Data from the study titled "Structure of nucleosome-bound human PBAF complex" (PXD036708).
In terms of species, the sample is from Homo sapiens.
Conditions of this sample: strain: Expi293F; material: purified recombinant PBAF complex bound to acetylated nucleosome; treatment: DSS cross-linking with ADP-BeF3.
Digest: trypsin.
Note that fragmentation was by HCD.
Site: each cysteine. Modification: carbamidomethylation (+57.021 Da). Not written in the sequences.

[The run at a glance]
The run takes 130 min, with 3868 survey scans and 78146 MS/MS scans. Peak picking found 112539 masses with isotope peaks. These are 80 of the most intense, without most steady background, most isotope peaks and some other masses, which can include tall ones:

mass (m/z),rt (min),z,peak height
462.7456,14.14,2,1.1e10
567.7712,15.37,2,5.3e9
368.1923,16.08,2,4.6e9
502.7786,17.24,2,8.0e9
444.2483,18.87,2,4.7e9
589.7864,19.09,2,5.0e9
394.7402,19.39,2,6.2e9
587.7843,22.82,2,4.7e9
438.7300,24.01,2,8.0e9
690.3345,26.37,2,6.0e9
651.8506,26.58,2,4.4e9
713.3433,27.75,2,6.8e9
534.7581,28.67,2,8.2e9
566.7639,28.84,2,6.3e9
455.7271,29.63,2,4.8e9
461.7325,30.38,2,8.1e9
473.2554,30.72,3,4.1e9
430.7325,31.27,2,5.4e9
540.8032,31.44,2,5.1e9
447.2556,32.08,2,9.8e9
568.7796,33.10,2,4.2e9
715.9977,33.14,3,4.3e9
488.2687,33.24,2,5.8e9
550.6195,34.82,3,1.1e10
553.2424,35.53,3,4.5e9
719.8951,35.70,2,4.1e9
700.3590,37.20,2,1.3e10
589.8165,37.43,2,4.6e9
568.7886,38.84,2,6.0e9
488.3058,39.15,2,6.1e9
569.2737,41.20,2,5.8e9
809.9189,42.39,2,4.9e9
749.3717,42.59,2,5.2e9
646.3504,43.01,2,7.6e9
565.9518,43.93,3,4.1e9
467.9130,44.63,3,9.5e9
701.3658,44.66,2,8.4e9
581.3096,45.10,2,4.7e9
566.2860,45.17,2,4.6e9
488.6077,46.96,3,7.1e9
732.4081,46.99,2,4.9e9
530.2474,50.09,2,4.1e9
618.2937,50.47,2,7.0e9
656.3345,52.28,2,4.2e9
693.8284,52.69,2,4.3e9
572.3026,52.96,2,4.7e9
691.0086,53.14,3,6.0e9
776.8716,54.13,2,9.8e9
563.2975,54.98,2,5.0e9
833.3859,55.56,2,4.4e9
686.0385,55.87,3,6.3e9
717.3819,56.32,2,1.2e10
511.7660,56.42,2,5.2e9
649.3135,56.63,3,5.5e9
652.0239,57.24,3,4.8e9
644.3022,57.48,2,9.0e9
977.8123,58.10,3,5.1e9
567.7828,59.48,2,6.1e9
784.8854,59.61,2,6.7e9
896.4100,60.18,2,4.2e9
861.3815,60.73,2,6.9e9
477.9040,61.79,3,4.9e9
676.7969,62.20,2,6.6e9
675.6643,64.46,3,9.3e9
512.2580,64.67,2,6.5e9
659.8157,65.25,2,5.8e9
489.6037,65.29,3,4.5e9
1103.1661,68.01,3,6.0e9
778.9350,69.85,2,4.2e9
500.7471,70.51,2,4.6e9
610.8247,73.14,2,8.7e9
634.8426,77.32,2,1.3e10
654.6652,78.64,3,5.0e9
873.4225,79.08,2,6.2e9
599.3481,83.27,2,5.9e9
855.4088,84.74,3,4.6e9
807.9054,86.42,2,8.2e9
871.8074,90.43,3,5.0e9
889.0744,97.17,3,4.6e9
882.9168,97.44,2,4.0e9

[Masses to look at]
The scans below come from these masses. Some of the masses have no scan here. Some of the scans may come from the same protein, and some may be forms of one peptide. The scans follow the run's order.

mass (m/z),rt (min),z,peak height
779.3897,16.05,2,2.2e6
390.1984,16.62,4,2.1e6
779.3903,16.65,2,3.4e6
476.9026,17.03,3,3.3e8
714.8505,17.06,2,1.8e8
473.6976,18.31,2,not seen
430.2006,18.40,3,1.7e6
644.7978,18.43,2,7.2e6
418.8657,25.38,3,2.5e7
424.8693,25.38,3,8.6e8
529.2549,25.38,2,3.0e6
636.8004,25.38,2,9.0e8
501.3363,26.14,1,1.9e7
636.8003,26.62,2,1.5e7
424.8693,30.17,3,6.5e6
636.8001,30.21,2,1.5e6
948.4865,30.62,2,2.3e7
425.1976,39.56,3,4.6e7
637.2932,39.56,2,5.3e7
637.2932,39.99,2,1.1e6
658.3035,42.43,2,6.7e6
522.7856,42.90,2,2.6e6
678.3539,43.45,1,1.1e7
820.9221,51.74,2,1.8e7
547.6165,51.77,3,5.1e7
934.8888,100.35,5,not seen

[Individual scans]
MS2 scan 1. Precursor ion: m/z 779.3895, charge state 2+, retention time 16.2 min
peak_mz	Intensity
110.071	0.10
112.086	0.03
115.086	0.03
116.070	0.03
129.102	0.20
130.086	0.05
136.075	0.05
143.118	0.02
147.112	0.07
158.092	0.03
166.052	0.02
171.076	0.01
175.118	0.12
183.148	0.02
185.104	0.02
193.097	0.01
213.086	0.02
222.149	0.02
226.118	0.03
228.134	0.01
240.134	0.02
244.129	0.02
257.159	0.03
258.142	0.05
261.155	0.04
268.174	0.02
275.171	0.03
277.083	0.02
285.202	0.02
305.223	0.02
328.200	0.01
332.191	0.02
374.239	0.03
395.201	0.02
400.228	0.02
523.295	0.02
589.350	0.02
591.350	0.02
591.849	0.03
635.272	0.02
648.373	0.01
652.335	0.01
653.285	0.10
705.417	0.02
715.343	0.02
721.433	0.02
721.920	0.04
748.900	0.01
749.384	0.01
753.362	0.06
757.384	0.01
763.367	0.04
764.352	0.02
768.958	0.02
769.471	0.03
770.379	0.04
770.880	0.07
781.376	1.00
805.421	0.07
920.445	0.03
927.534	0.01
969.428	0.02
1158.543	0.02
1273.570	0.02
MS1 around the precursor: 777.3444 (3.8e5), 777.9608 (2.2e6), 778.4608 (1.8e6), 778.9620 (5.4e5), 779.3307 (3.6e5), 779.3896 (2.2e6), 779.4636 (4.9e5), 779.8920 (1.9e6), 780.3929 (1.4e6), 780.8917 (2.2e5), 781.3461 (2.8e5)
Assigned peaks:
H immonium: 110.071
R-NH3 immonium: 112.086
y_1-NH3: 158.092
y_1: 175.118
b_2-NH3: 268.174
b_2: 285.202
y_3-NH3: 328.200
b_3: 400.228
y_5: 589.350
y_12²⁺: 715.343
b_6: 753.362
precursor-H2O²⁺: 770.379
precursor-NH3²⁺: 770.880
y_7: 805.421
y_8: 920.445
b_8: 969.428
y_10: 1158.543
y_11: 1273.570
Best match: KRN[Deamidated]THDSEMLGLR
Assignment confidence: confident, 99%
Runners-up: none found
Source protein: Isoform 7 of Protein polybromo-1 (PBRM1, Q86U86-7)

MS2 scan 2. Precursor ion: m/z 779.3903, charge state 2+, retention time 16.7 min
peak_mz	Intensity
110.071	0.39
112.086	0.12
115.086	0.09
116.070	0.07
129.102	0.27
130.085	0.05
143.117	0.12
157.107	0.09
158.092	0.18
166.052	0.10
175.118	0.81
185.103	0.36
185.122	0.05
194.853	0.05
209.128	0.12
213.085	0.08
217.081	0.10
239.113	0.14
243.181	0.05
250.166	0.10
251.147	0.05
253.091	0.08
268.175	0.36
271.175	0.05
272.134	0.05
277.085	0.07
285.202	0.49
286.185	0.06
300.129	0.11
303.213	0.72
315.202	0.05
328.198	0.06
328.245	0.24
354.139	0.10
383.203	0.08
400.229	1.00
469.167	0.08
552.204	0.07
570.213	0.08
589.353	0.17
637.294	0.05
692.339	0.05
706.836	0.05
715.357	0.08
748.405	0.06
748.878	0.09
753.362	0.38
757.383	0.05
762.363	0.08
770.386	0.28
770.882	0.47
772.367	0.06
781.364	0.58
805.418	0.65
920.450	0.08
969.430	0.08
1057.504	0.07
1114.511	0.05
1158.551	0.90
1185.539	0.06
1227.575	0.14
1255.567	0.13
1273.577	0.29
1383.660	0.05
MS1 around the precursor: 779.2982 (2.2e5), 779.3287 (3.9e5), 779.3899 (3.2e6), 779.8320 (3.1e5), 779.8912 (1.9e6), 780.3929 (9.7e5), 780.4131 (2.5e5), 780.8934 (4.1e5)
Same precursor as scan 1. Shared peaks include that scan's b_3, b_6, b_8, y_1, y_7, y_8, y_10 and y_11.
Assigned peaks:
H immonium: 110.071
R-NH3 immonium: 112.086
y_1-H2O: 157.107
y_1-NH3: 158.092
y_1: 175.118
internal-N[Deamidated]T: 217.081
internal-TH: 239.113
internal-HD: 253.091
b_2-NH3: 268.175
y_2-NH3: 271.175
internal-RN[Deamidated]: 272.134
b_2: 285.202
y_3-NH3: 328.198
internal-N[Deamidated]TH: 354.139
b_3-NH3: 383.203
b_3: 400.229
internal-N[Deamidated]THD: 469.167
y_11²⁺: 637.294
b_12²⁺: 692.339
y_12-NH3²⁺: 706.836
b_6: 753.362
precursor-H2O²⁺: 770.386
precursor-NH3²⁺: 770.882
y_7: 805.418
y_8: 920.450
b_8: 969.430
y_9: 1057.504
y_10: 1158.551
y_11-H2O: 1255.567
y_11: 1273.577
b_12: 1383.660
Best match: KRN[Deamidated]THDSEMLGLR
Assignment confidence: confident, 99%
Runners-up: none found
Source protein: Isoform 7 of Protein polybromo-1 (PBRM1, Q86U86-7)

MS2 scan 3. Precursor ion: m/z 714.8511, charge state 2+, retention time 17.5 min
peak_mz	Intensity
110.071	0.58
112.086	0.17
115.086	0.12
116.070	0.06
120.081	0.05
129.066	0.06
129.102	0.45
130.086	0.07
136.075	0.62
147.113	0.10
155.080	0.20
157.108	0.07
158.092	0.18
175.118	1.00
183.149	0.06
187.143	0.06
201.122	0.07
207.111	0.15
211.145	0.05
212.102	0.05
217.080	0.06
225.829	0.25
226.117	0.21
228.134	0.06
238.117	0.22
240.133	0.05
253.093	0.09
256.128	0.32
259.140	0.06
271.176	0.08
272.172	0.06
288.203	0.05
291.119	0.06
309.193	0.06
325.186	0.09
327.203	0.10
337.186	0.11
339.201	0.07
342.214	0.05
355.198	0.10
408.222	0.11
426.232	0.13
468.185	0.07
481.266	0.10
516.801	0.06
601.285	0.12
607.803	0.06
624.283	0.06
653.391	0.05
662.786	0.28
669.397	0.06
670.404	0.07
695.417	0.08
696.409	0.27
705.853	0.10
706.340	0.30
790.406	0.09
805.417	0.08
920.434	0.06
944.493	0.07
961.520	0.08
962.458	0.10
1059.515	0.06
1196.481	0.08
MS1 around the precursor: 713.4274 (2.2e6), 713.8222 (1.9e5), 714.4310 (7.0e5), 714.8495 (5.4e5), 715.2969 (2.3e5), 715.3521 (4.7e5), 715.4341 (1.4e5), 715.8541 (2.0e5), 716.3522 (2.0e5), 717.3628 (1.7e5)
Against scan 1, this peptide measures about 129.08 Da lighter. Shared peaks include that scan's y_1, y_7 and y_8. Moved by the same mass: that scan's b_6 to 624.283 (b_5 here).
Assigned peaks:
H immonium: 110.071
R-NH3 immonium: 112.086
y_1-H2O: 157.108
y_1-NH3: 158.092
y_1: 175.118
y_2-NH3: 271.176
y_2: 288.203
internal-NTHD: 468.185
b_5: 624.283
precursor-H2O²⁺: 705.853
precursor-NH3²⁺: 706.340
y_7: 805.417
y_8: 920.434
Best match: RNTHDSEMLGLR
Assignment confidence: probable, 90%
Runners-up: none found
Source protein: Isoform 7 of Protein polybromo-1 (PBRM1, Q86U86-7)

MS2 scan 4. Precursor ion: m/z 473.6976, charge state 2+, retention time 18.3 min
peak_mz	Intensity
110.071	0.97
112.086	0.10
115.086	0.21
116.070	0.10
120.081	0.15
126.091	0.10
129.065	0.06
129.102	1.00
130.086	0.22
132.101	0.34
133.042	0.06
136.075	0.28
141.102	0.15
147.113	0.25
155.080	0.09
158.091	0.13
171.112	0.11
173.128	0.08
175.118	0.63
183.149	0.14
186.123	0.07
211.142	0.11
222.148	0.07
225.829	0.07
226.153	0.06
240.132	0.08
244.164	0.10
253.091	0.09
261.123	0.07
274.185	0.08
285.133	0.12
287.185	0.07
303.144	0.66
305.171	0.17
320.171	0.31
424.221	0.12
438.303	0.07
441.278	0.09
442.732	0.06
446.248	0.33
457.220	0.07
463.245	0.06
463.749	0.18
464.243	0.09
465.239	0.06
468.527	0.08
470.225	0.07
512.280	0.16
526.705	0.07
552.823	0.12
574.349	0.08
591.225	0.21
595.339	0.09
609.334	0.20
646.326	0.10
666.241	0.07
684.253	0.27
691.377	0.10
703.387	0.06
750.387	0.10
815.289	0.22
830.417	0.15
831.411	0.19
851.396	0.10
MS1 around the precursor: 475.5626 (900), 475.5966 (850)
Assigned peaks: no assignments
Best match: no confident match

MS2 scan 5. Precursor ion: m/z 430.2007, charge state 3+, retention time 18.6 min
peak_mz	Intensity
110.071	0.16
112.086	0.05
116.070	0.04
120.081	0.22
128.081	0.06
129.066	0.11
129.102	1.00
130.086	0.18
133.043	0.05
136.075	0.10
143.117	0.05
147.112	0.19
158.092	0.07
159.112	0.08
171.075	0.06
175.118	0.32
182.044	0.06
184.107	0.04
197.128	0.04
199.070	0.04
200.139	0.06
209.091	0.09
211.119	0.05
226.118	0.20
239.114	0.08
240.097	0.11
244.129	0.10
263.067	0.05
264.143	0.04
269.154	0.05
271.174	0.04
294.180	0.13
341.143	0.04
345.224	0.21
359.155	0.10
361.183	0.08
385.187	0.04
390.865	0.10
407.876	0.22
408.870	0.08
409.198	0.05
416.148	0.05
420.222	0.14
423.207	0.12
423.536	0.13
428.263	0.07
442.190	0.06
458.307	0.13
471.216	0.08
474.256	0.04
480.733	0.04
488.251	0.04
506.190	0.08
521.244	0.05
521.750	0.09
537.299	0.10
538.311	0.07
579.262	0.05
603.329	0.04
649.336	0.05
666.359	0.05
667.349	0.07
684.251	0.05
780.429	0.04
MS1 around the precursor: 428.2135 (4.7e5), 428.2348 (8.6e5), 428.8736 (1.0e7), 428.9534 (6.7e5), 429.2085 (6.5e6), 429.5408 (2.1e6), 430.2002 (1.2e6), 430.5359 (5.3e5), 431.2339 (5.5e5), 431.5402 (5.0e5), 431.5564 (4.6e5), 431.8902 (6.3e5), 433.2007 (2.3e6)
Assigned peaks:
H immonium: 110.071
R-NH3 immonium: 112.086
y_1-NH3: 158.092
y_1: 175.118
b_2-NH3: 199.070
y_2-NH3: 271.174
y_3: 345.224
precursor-CH4SO³⁺: 408.870
b_7²⁺: 416.148
y_4: 458.307
y_10-NH3²⁺: 579.262
b_6: 684.251
Best match: NTHDSEM[Oxidation]LGLR
Assignment confidence: probable, 90%
Runners-up: none found
Source protein: Isoform 7 of Protein polybromo-1 (PBRM1, Q86U86-7)

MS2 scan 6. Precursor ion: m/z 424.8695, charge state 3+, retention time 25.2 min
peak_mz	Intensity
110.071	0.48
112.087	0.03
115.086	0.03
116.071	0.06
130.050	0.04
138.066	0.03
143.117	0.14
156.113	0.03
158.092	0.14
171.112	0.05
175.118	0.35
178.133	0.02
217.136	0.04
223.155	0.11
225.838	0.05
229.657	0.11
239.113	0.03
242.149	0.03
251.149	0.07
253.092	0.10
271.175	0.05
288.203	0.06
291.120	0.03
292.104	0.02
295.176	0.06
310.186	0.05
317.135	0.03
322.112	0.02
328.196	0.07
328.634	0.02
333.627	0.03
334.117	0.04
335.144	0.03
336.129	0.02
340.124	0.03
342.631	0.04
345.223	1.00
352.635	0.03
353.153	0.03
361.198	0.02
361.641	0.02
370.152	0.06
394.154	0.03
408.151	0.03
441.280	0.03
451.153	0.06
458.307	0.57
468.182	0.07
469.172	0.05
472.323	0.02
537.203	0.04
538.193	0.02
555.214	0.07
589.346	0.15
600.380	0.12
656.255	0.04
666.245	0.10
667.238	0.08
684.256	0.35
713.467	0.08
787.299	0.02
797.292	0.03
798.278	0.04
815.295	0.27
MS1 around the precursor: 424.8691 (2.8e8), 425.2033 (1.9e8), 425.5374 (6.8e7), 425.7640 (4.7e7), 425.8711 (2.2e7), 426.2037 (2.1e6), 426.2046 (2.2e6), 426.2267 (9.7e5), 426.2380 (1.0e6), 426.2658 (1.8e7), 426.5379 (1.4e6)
Relative to scan 5, this peptide measures about 15.99 Da lighter. Recurring here: scan 5's b_6, y_1, y_3 and y_4. Shifted by that mass, divided by the ion's charge: scan 5's b_7²⁺ to 408.151.
Assigned peaks:
H immonium: 110.071
R-NH3 immonium: 112.087
internal-LG-CO: 143.117
y_1-NH3: 158.092
internal-LG: 171.112
y_1: 175.118
y_4²⁺: 229.657
internal-TH: 239.113
internal-HD: 253.092
y_2-NH3: 271.175
y_2: 288.203
y_5²⁺: 295.176
internal-HDS-H2O: 322.112
y_3-NH3: 328.196
b_6-H2O²⁺: 333.627
b_6-NH3²⁺: 334.117
b_3-H2O: 335.144
b_3-NH3: 336.129
internal-HDS: 340.124
b_6²⁺: 342.631
y_3: 345.223
b_3: 353.153
b_7²⁺: 408.151
y_4-NH3: 441.280
b_4-NH3: 451.153
y_4: 458.307
b_4: 468.182
b_5-H2O: 537.203
b_5: 555.214
y_5: 589.346
b_6-H2O: 666.245
b_6: 684.256
a_7: 787.299
b_7-H2O: 797.292
b_7: 815.295
Best match: NTHDSEMLGLR
Assignment confidence: confident, 99%
Runners-up: none found
Source protein: Isoform 7 of Protein polybromo-1 (PBRM1, Q86U86-7)

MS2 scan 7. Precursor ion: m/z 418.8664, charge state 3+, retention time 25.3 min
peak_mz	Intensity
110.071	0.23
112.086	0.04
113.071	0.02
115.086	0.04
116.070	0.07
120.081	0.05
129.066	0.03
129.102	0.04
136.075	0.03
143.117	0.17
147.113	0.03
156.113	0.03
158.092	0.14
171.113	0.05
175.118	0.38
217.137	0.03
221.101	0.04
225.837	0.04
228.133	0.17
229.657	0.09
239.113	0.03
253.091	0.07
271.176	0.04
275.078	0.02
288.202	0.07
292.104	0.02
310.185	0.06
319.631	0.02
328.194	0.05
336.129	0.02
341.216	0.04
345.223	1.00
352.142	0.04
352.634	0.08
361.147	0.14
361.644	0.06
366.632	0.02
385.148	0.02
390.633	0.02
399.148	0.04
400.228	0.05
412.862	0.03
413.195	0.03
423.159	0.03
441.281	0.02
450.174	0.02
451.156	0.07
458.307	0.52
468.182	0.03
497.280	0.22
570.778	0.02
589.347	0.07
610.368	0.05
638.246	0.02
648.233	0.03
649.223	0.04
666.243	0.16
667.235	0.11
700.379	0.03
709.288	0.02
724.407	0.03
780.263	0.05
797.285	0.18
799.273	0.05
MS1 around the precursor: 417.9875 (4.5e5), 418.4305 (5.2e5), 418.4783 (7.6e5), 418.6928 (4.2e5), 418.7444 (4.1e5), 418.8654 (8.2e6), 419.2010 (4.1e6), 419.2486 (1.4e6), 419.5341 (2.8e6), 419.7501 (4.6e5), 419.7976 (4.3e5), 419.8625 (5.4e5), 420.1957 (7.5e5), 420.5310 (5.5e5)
Assigned peaks:
H immonium: 110.071
R-NH3 immonium: 112.086
internal-LG-CO: 143.117
y_1-NH3: 158.092
internal-LG: 171.113
y_1: 175.118
internal-TH-H2O: 221.101
y_4²⁺: 229.657
internal-TH: 239.113
internal-HD: 253.091
y_2-NH3: 271.176
y_2: 288.202
y_3-NH3: 328.194
b_3-NH3: 336.129
y_3: 345.223
b_7-NH3²⁺: 390.633
b_7²⁺: 399.148
precursor-H2O³⁺: 412.862
precursor-NH3³⁺: 413.195
y_4-NH3: 441.281
b_4-H2O: 450.174
b_4-NH3: 451.156
y_4: 458.307
b_4: 468.182
y_10²⁺: 570.778
y_5: 589.347
b_6-H2O: 648.233
b_6-NH3: 649.223
b_6: 666.243
y_6: 700.379
b_7-NH3: 780.263
b_7: 797.285
Best match: NTHDSE[Dehydrated]MLGLR
Assignment confidence: possible, 45%
Runners-up: NTHDS[Dehydrated]EMLGLR (unlikely, 35%); NTHD[Dehydrated]SEMLGLR (unlikely, 5%)
Localization is not certain.
Source protein: Isoform 7 of Protein polybromo-1 (PBRM1, Q86U86-7)

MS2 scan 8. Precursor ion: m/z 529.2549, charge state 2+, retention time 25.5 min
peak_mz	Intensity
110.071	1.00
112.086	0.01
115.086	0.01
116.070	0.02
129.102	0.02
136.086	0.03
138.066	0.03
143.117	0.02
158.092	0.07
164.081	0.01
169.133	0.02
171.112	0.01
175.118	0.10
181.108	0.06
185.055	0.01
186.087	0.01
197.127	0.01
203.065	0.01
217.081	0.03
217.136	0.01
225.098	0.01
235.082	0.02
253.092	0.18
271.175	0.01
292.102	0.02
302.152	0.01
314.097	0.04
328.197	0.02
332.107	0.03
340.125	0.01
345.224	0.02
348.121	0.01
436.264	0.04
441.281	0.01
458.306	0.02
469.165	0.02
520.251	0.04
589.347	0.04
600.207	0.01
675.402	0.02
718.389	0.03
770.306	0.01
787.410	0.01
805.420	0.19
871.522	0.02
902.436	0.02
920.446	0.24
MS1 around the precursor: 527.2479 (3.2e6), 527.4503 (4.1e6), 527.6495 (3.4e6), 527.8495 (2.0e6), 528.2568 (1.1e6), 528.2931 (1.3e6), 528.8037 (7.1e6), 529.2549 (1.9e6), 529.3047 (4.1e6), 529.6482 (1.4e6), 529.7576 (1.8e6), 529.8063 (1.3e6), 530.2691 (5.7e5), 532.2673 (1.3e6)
Relative to scan 6, the neutral mass is about 215.09 Da lighter. The two peak together, so the shorter may have broken off the longer in the ion source. Recurring here: that scan's y_1, y_3, y_4 and y_5. Moved by the same mass: scan 6's b_4 to 253.092 (b_2 here), b_5 to 340.125 (b_3 here), b_6 to 469.165 (b_4 here), b_7 to 600.207 (b_5 here).
Assigned peaks:
H immonium: 110.071
R-NH3 immonium: 112.086
internal-LG-CO: 143.117
y_1-NH3: 158.092
internal-LG: 171.112
y_1: 175.118
internal-DS-H2O: 185.055
internal-DS: 203.065
internal-SE: 217.081
a_2: 225.098
b_2-H2O: 235.082
b_2: 253.092
y_2-NH3: 271.175
internal-MLG: 302.152
internal-DSE-H2O: 314.097
y_3-NH3: 328.197
internal-DSE: 332.107
b_3: 340.125
y_3: 345.224
internal-SEM: 348.121
y_4-NH3: 441.281
y_4: 458.306
b_4: 469.165
precursor-H2O²⁺: 520.251
y_5: 589.347
b_5: 600.207
y_6: 718.389
b_7: 770.306
y_7-H2O: 787.410
y_7: 805.420
y_8-H2O: 902.436
y_8: 920.446
Best match: HDSEMLGLR
Assignment confidence: confident, 99%
Runners-up: none found
Source protein: Isoform 7 of Protein polybromo-1 (PBRM1, Q86U86-7)

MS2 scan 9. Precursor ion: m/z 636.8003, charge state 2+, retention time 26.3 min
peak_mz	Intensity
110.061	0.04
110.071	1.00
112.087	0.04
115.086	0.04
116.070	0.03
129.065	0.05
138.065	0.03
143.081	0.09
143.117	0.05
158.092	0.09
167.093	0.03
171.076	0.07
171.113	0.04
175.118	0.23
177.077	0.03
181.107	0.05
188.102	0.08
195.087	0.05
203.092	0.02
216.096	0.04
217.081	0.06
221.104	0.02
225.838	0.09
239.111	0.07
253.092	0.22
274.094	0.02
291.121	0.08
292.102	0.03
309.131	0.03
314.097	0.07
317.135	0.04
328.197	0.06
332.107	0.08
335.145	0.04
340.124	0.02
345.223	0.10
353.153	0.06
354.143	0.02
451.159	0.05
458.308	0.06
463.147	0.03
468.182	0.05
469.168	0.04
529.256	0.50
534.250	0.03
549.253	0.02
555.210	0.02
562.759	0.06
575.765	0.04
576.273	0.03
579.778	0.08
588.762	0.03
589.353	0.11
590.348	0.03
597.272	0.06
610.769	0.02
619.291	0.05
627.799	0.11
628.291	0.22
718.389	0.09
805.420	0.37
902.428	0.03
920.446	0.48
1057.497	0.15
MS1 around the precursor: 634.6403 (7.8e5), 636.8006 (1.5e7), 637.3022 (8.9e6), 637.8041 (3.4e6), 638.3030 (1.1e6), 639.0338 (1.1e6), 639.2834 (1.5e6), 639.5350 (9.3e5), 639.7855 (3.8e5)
Same neutral mass as scan 6, in a different charge state. Shared peaks include that scan's b_3, b_4, b_5, y_1, y_3, y_4 and y_5.
Assigned peaks:
H immonium: 110.071
R-NH3 immonium: 112.087
internal-LG-CO: 143.117
y_1-NH3: 158.092
internal-LG: 171.113
y_1: 175.118
a_2: 188.102
b_2: 216.096
internal-SE: 217.081
internal-TH-H2O: 221.104
internal-TH: 239.111
internal-HD: 253.092
internal-DSE-H2O: 314.097
y_3-NH3: 328.197
internal-DSE: 332.107
b_3-H2O: 335.145
internal-HDS: 340.124
y_3: 345.223
b_3: 353.153
b_4-NH3: 451.159
y_4: 458.308
internal-DSEM: 463.147
b_4: 468.182
internal-HDSE: 469.168
y_9²⁺: 529.256
b_5: 555.210
y_10²⁺: 579.778
y_5: 589.353
precursor-H2O²⁺: 627.799
precursor-NH3²⁺: 628.291
y_6: 718.389
y_7: 805.420
y_8-H2O: 902.428
y_8: 920.446
y_9: 1057.497
Best match: NTHDSEMLGLR
Assignment confidence: confident, 99%
Runners-up: none found
Source protein: Isoform 7 of Protein polybromo-1 (PBRM1, Q86U86-7)

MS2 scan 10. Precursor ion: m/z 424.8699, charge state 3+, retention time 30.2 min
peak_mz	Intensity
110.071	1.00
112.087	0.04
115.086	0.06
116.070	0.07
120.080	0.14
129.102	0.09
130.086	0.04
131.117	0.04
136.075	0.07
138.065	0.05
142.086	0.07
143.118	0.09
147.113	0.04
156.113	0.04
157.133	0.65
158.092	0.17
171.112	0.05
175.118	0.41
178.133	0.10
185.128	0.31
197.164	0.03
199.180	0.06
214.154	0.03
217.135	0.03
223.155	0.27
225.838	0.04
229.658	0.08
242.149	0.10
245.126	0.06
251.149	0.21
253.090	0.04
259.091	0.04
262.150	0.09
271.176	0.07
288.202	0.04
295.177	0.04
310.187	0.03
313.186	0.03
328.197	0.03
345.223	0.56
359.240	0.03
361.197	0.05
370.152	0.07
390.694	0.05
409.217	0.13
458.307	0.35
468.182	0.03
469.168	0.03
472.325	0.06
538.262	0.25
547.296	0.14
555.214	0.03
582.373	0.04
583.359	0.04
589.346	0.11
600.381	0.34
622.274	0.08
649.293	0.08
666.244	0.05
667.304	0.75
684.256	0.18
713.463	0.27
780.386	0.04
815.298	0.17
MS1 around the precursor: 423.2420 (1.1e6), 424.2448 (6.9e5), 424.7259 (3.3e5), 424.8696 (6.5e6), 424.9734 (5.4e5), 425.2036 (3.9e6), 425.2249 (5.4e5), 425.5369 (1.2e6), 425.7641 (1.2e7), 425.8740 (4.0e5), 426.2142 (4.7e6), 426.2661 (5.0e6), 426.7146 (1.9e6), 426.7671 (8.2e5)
Same precursor as scan 6, but 5 min later. Recurring here: that scan's b_7, y_1, y_2, y_3, y_4, y_4²⁺, y_5 and y_5²⁺.
Assigned peaks:
H immonium: 110.071
R-NH3 immonium: 112.087
y_1-NH3: 158.092
y_1: 175.118
y_4²⁺: 229.658
y_2-NH3: 271.176
y_2: 288.202
y_5²⁺: 295.177
y_3-NH3: 328.197
y_3: 345.223
y_4: 458.307
b_4: 468.182
internal-HDSE: 469.168
b_5: 555.214
y_5: 589.346
b_6-H2O: 666.244
b_6: 684.256
b_7: 815.298
Best match: NTHDSEMLGLR
Assignment confidence: confident, 99%
Runners-up: none found
Source protein: Isoform 7 of Protein polybromo-1 (PBRM1, Q86U86-7)

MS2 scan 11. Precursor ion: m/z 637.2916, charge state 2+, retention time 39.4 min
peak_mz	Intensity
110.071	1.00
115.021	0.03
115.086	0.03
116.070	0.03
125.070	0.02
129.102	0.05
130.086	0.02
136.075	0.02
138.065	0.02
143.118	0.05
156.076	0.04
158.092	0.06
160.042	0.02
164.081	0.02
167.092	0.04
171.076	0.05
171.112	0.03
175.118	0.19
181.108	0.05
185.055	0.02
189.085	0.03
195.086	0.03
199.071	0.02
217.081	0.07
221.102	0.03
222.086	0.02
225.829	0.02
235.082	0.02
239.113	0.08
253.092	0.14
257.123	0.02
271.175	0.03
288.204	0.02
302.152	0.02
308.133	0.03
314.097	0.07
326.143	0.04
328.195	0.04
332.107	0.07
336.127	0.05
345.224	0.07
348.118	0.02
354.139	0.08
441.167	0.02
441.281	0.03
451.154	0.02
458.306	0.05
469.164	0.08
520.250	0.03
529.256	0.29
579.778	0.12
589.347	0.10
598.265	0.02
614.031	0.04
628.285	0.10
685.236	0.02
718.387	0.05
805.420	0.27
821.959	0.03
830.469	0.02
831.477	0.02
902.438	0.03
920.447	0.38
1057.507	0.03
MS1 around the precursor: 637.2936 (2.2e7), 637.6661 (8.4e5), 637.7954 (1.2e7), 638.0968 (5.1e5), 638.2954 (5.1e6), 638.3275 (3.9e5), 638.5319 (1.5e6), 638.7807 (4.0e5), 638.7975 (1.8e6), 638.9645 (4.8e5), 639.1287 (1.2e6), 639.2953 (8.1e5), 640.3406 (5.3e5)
Against scan 10, this peptide measures about 0.98 Da heavier. Shared peaks include scan 10's y_1, y_2, y_3, y_4 and y_5. Shifted by that mass: scan 10's b_4 to 469.164, b_6 to 685.236.
Assigned peaks:
H immonium: 110.071
internal-LG-CO: 143.118
y_1-NH3: 158.092
internal-LG: 171.112
y_1: 175.118
a_2: 189.085
b_2-H2O: 199.071
b_2: 217.081
internal-TH-H2O: 221.102
internal-TH: 239.113
internal-HD: 253.092
y_2-NH3: 271.175
y_2: 288.204
internal-MLG: 302.152
internal-DSE-H2O: 314.097
a_3: 326.143
y_3-NH3: 328.195
internal-DSE: 332.107
b_3-H2O: 336.127
y_3: 345.224
internal-SEM: 348.118
b_3: 354.139
y_4-NH3: 441.281
b_4-H2O: 451.154
y_4: 458.306
b_4: 469.164
y_9-H2O²⁺: 520.250
y_9²⁺: 529.256
y_10²⁺: 579.778
y_5: 589.347
precursor-H2O²⁺: 628.285
b_6: 685.236
y_6: 718.387
y_7: 805.420
y_8-H2O: 902.438
y_8: 920.447
y_9: 1057.507
Best match: N[Deamidated]THDSEMLGLR
Assignment confidence: confident, 99%
Runners-up: none found
Source protein: Isoform 7 of Protein polybromo-1 (PBRM1, Q86U86-7)

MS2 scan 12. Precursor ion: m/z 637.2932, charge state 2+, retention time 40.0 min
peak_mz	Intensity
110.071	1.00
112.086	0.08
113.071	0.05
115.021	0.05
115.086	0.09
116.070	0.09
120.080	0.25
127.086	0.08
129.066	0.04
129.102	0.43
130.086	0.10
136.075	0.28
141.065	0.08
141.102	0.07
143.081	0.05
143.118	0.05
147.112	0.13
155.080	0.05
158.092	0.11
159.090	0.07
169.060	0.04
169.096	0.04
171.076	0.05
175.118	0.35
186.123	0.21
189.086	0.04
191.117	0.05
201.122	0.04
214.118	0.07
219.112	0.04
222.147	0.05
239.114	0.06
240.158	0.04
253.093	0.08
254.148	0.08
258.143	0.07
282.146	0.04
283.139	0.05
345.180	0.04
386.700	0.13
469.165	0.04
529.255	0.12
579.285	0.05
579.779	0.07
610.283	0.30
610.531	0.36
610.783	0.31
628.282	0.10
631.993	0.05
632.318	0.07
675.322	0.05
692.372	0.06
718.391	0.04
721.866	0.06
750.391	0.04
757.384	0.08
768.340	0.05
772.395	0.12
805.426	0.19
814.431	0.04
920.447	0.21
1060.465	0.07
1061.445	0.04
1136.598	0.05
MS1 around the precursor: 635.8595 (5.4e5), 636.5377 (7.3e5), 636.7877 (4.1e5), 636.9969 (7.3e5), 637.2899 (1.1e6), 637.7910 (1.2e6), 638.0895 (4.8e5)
The same precursor as scan 11. The peaks in common include that scan's b_4, y_1, y_6, y_7, y_8, y_9²⁺ and y_10²⁺.
Assigned peaks:
H immonium: 110.071
R-NH3 immonium: 112.086
y_1-NH3: 158.092
y_1: 175.118
a_2: 189.086
b_4: 469.165
y_9²⁺: 529.255
y_10²⁺: 579.779
precursor-H2O²⁺: 628.282
y_6: 718.391
y_7: 805.426
y_8: 920.447
Best match: N[Deamidated]THDSEMLGLR
Assignment confidence: confident, 99%
Runners-up: none found
Source protein: Isoform 7 of Protein polybromo-1 (PBRM1, Q86U86-7)

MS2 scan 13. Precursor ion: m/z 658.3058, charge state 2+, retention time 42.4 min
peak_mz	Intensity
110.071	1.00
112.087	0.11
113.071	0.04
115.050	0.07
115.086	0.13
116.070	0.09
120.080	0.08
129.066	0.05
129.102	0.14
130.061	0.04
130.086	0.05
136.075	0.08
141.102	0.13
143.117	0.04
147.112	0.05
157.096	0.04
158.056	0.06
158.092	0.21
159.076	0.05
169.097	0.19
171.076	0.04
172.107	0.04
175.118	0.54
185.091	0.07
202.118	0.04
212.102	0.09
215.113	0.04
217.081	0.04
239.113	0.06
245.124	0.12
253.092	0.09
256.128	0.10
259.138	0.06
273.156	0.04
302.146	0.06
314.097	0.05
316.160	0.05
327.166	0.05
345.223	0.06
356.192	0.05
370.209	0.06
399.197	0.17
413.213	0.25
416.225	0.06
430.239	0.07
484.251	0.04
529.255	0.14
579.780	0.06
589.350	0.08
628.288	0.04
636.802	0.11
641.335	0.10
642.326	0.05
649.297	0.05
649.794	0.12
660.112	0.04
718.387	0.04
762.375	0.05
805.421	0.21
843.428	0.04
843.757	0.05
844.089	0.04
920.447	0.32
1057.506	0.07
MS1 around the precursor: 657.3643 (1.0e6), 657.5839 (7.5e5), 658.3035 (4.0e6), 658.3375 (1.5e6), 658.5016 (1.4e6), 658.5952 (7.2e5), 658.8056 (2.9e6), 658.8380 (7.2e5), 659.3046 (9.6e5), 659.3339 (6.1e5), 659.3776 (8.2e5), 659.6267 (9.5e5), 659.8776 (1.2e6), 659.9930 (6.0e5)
Compared with scan 10, this peptide measures about 43.01 Da heavier. Recurring here: that scan's y_1, y_3 and y_5.
Assigned peaks:
H immonium: 110.071
R-NH3 immonium: 112.087
a_1: 130.061
b_1: 158.056
y_1-NH3: 158.092
y_1: 175.118
internal-SE: 217.081
internal-TH: 239.113
internal-HD: 253.092
y_3: 345.223
y_9²⁺: 529.255
y_10²⁺: 579.780
y_5: 589.350
precursor-H2O²⁺: 649.297
precursor-NH3²⁺: 649.794
y_6: 718.387
y_7: 805.421
y_8: 920.447
y_9: 1057.506
Best match: [Carbamyl]-NTHDSEMLGLR
Assignment confidence: probable, 85%
Runners-up: none found
Source protein: Isoform 7 of Protein polybromo-1 (PBRM1, Q86U86-7)

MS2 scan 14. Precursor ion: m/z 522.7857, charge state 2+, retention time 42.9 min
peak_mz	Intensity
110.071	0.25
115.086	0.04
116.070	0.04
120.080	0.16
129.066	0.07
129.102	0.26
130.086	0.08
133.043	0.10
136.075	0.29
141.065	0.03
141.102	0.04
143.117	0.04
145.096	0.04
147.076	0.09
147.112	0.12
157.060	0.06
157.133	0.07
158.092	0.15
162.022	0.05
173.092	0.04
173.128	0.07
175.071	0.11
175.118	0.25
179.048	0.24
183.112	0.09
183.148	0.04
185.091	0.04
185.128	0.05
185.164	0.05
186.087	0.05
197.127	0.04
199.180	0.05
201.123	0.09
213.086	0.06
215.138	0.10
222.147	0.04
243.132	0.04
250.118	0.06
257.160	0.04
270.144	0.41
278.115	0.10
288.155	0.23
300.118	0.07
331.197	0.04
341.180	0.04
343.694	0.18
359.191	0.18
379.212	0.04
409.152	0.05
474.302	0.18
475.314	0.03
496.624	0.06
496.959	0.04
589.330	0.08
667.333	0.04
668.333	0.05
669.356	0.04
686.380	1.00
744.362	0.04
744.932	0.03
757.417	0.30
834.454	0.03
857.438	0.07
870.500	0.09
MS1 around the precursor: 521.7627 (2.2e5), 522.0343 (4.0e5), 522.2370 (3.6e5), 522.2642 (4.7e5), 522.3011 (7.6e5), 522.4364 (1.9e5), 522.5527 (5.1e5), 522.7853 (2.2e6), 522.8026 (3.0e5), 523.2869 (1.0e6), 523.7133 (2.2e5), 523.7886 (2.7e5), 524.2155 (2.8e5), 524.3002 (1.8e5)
Assigned peaks:
a_2: 147.076
b_2-H2O: 157.060
internal-LA-CO: 157.133
y_1-NH3: 158.092
internal-SL-CO: 173.128
b_2: 175.071
y_1: 175.118
internal-SL-H2O: 183.112
internal-PD-CO: 185.091
internal-LA: 185.128
internal-SL: 201.123
internal-PD: 213.086
y_2-NH3: 257.160
b_3-H2O: 270.144
b_3: 288.155
internal-PDS: 300.118
a_4: 331.197
b_4-H2O: 341.180
y_6²⁺: 343.694
b_4: 359.191
y_7²⁺: 379.212
y_4: 474.302
y_5: 589.330
y_6-NH3: 669.356
y_6: 686.380
y_7: 757.417
y_8: 870.500
Best match: SSLAPDSLVR
Assignment confidence: confident, 99%
Runners-up: none found
Source protein: Chromatin-remodeling ATPase INO80 (INO80, Q9ULG1)

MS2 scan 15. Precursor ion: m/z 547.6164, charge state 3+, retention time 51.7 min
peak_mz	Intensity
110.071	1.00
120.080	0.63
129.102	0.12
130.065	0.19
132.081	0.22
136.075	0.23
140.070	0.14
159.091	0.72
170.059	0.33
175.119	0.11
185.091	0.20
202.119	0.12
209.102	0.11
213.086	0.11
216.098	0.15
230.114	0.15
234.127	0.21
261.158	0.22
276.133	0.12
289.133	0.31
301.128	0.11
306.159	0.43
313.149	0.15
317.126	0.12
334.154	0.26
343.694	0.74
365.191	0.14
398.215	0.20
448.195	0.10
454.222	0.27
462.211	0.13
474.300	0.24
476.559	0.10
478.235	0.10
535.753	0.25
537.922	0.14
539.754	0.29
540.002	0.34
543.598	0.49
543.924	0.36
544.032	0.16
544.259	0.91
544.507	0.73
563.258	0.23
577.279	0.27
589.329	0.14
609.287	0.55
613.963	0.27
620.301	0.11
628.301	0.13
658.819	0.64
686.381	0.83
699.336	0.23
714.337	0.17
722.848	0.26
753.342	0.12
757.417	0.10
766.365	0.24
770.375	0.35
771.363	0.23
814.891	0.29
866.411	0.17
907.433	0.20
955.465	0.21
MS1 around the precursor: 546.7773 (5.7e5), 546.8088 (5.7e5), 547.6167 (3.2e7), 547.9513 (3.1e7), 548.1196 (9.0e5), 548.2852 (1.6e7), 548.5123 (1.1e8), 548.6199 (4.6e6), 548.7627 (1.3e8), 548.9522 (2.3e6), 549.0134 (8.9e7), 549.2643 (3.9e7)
Against scan 14, this peptide measures about 596.27 Da heavier. Shared peaks include scan 14's y_1, y_4, y_5, y_6, y_6²⁺ and y_7. Moved by the same mass: scan 14's b_4 to 955.465 (b_9 here).
Assigned peaks:
H immonium: 110.071
y_1: 175.119
y_6²⁺: 343.694
b_3: 365.191
y_4: 474.300
b_9²⁺: 478.235
y_5: 589.329
y_6: 686.381
y_7: 757.417
b_8-H2O: 866.411
b_9: 955.465
Best match: NLHMTSSLAPDSLVR
Assignment confidence: probable, 90%
Runners-up: none found
Source protein: Chromatin-remodeling ATPase INO80 (INO80, Q9ULG1)

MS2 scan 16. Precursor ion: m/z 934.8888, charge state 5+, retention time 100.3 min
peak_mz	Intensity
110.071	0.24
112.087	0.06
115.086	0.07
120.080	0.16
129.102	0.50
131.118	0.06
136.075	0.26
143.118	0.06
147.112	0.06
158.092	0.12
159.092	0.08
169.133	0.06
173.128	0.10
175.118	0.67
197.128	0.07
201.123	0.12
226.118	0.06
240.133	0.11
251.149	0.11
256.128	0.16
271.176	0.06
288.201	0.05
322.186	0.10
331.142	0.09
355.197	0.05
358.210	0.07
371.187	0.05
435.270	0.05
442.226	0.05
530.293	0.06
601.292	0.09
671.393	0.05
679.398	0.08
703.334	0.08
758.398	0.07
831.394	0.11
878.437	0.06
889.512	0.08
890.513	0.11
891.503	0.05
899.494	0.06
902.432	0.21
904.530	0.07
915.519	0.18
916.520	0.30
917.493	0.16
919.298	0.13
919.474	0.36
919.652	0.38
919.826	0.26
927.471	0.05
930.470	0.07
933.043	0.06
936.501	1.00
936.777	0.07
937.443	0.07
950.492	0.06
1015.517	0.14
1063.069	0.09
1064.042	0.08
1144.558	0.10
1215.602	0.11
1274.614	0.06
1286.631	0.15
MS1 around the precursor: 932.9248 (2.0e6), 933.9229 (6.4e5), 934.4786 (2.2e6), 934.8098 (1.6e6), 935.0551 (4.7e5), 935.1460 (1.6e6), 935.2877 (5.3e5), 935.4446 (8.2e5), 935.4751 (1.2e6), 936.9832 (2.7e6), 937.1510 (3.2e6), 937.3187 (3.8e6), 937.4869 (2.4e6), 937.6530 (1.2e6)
Assigned peaks: no assignments
Best match: unidentified

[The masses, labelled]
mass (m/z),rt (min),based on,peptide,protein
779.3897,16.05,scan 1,KRN[Deamidated]THDSEMLGLR,PBRM1
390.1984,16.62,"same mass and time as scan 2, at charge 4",KRN[Deamidated]THDSEMLGLR,PBRM1
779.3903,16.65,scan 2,KRN[Deamidated]THDSEMLGLR,PBRM1
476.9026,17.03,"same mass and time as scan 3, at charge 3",RNTHDSEMLGLR,PBRM1
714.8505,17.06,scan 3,RNTHDSEMLGLR,PBRM1
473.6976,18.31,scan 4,unknown,-
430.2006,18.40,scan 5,NTHDSEM[Oxidation]LGLR,PBRM1
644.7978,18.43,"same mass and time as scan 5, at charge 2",NTHDSEM[Oxidation]LGLR,PBRM1
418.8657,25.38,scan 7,NTHDSE[Dehydrated]MLGLR (site uncertain),PBRM1
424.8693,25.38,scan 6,NTHDSEMLGLR,PBRM1
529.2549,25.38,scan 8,HDSEMLGLR,PBRM1
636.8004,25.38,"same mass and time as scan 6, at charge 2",NTHDSEMLGLR,PBRM1
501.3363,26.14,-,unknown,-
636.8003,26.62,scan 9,NTHDSEMLGLR,PBRM1
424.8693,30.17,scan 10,NTHDSEMLGLR,PBRM1
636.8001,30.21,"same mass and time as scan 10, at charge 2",NTHDSEMLGLR,PBRM1
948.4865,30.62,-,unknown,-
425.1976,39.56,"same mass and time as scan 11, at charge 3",N[Deamidated]THDSEMLGLR,PBRM1
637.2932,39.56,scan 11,N[Deamidated]THDSEMLGLR,PBRM1
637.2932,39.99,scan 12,N[Deamidated]THDSEMLGLR,PBRM1
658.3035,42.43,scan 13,[Carbamyl]-NTHDSEMLGLR,PBRM1
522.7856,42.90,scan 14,SSLAPDSLVR,INO80
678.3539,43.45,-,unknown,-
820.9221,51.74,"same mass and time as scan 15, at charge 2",NLHMTSSLAPDSLVR,INO80
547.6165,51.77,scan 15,NLHMTSSLAPDSLVR,INO80
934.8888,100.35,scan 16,unknown,-

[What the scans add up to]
- Scans 1, 2, 3, 5, 6, 7, 8, 9, 10, 11, 12 and 13: 4 peptides of Isoform 7 of Protein polybromo-1 (PBRM1, Q86U86-7). These scans cover residues 513-525 of its 1597 residues.
- Scans 14 and 15: 2 peptides of Chromatin-remodeling ATPase INO80 (INO80, Q9ULG1). These scans cover residues 1530-1544 of its 1556 residues.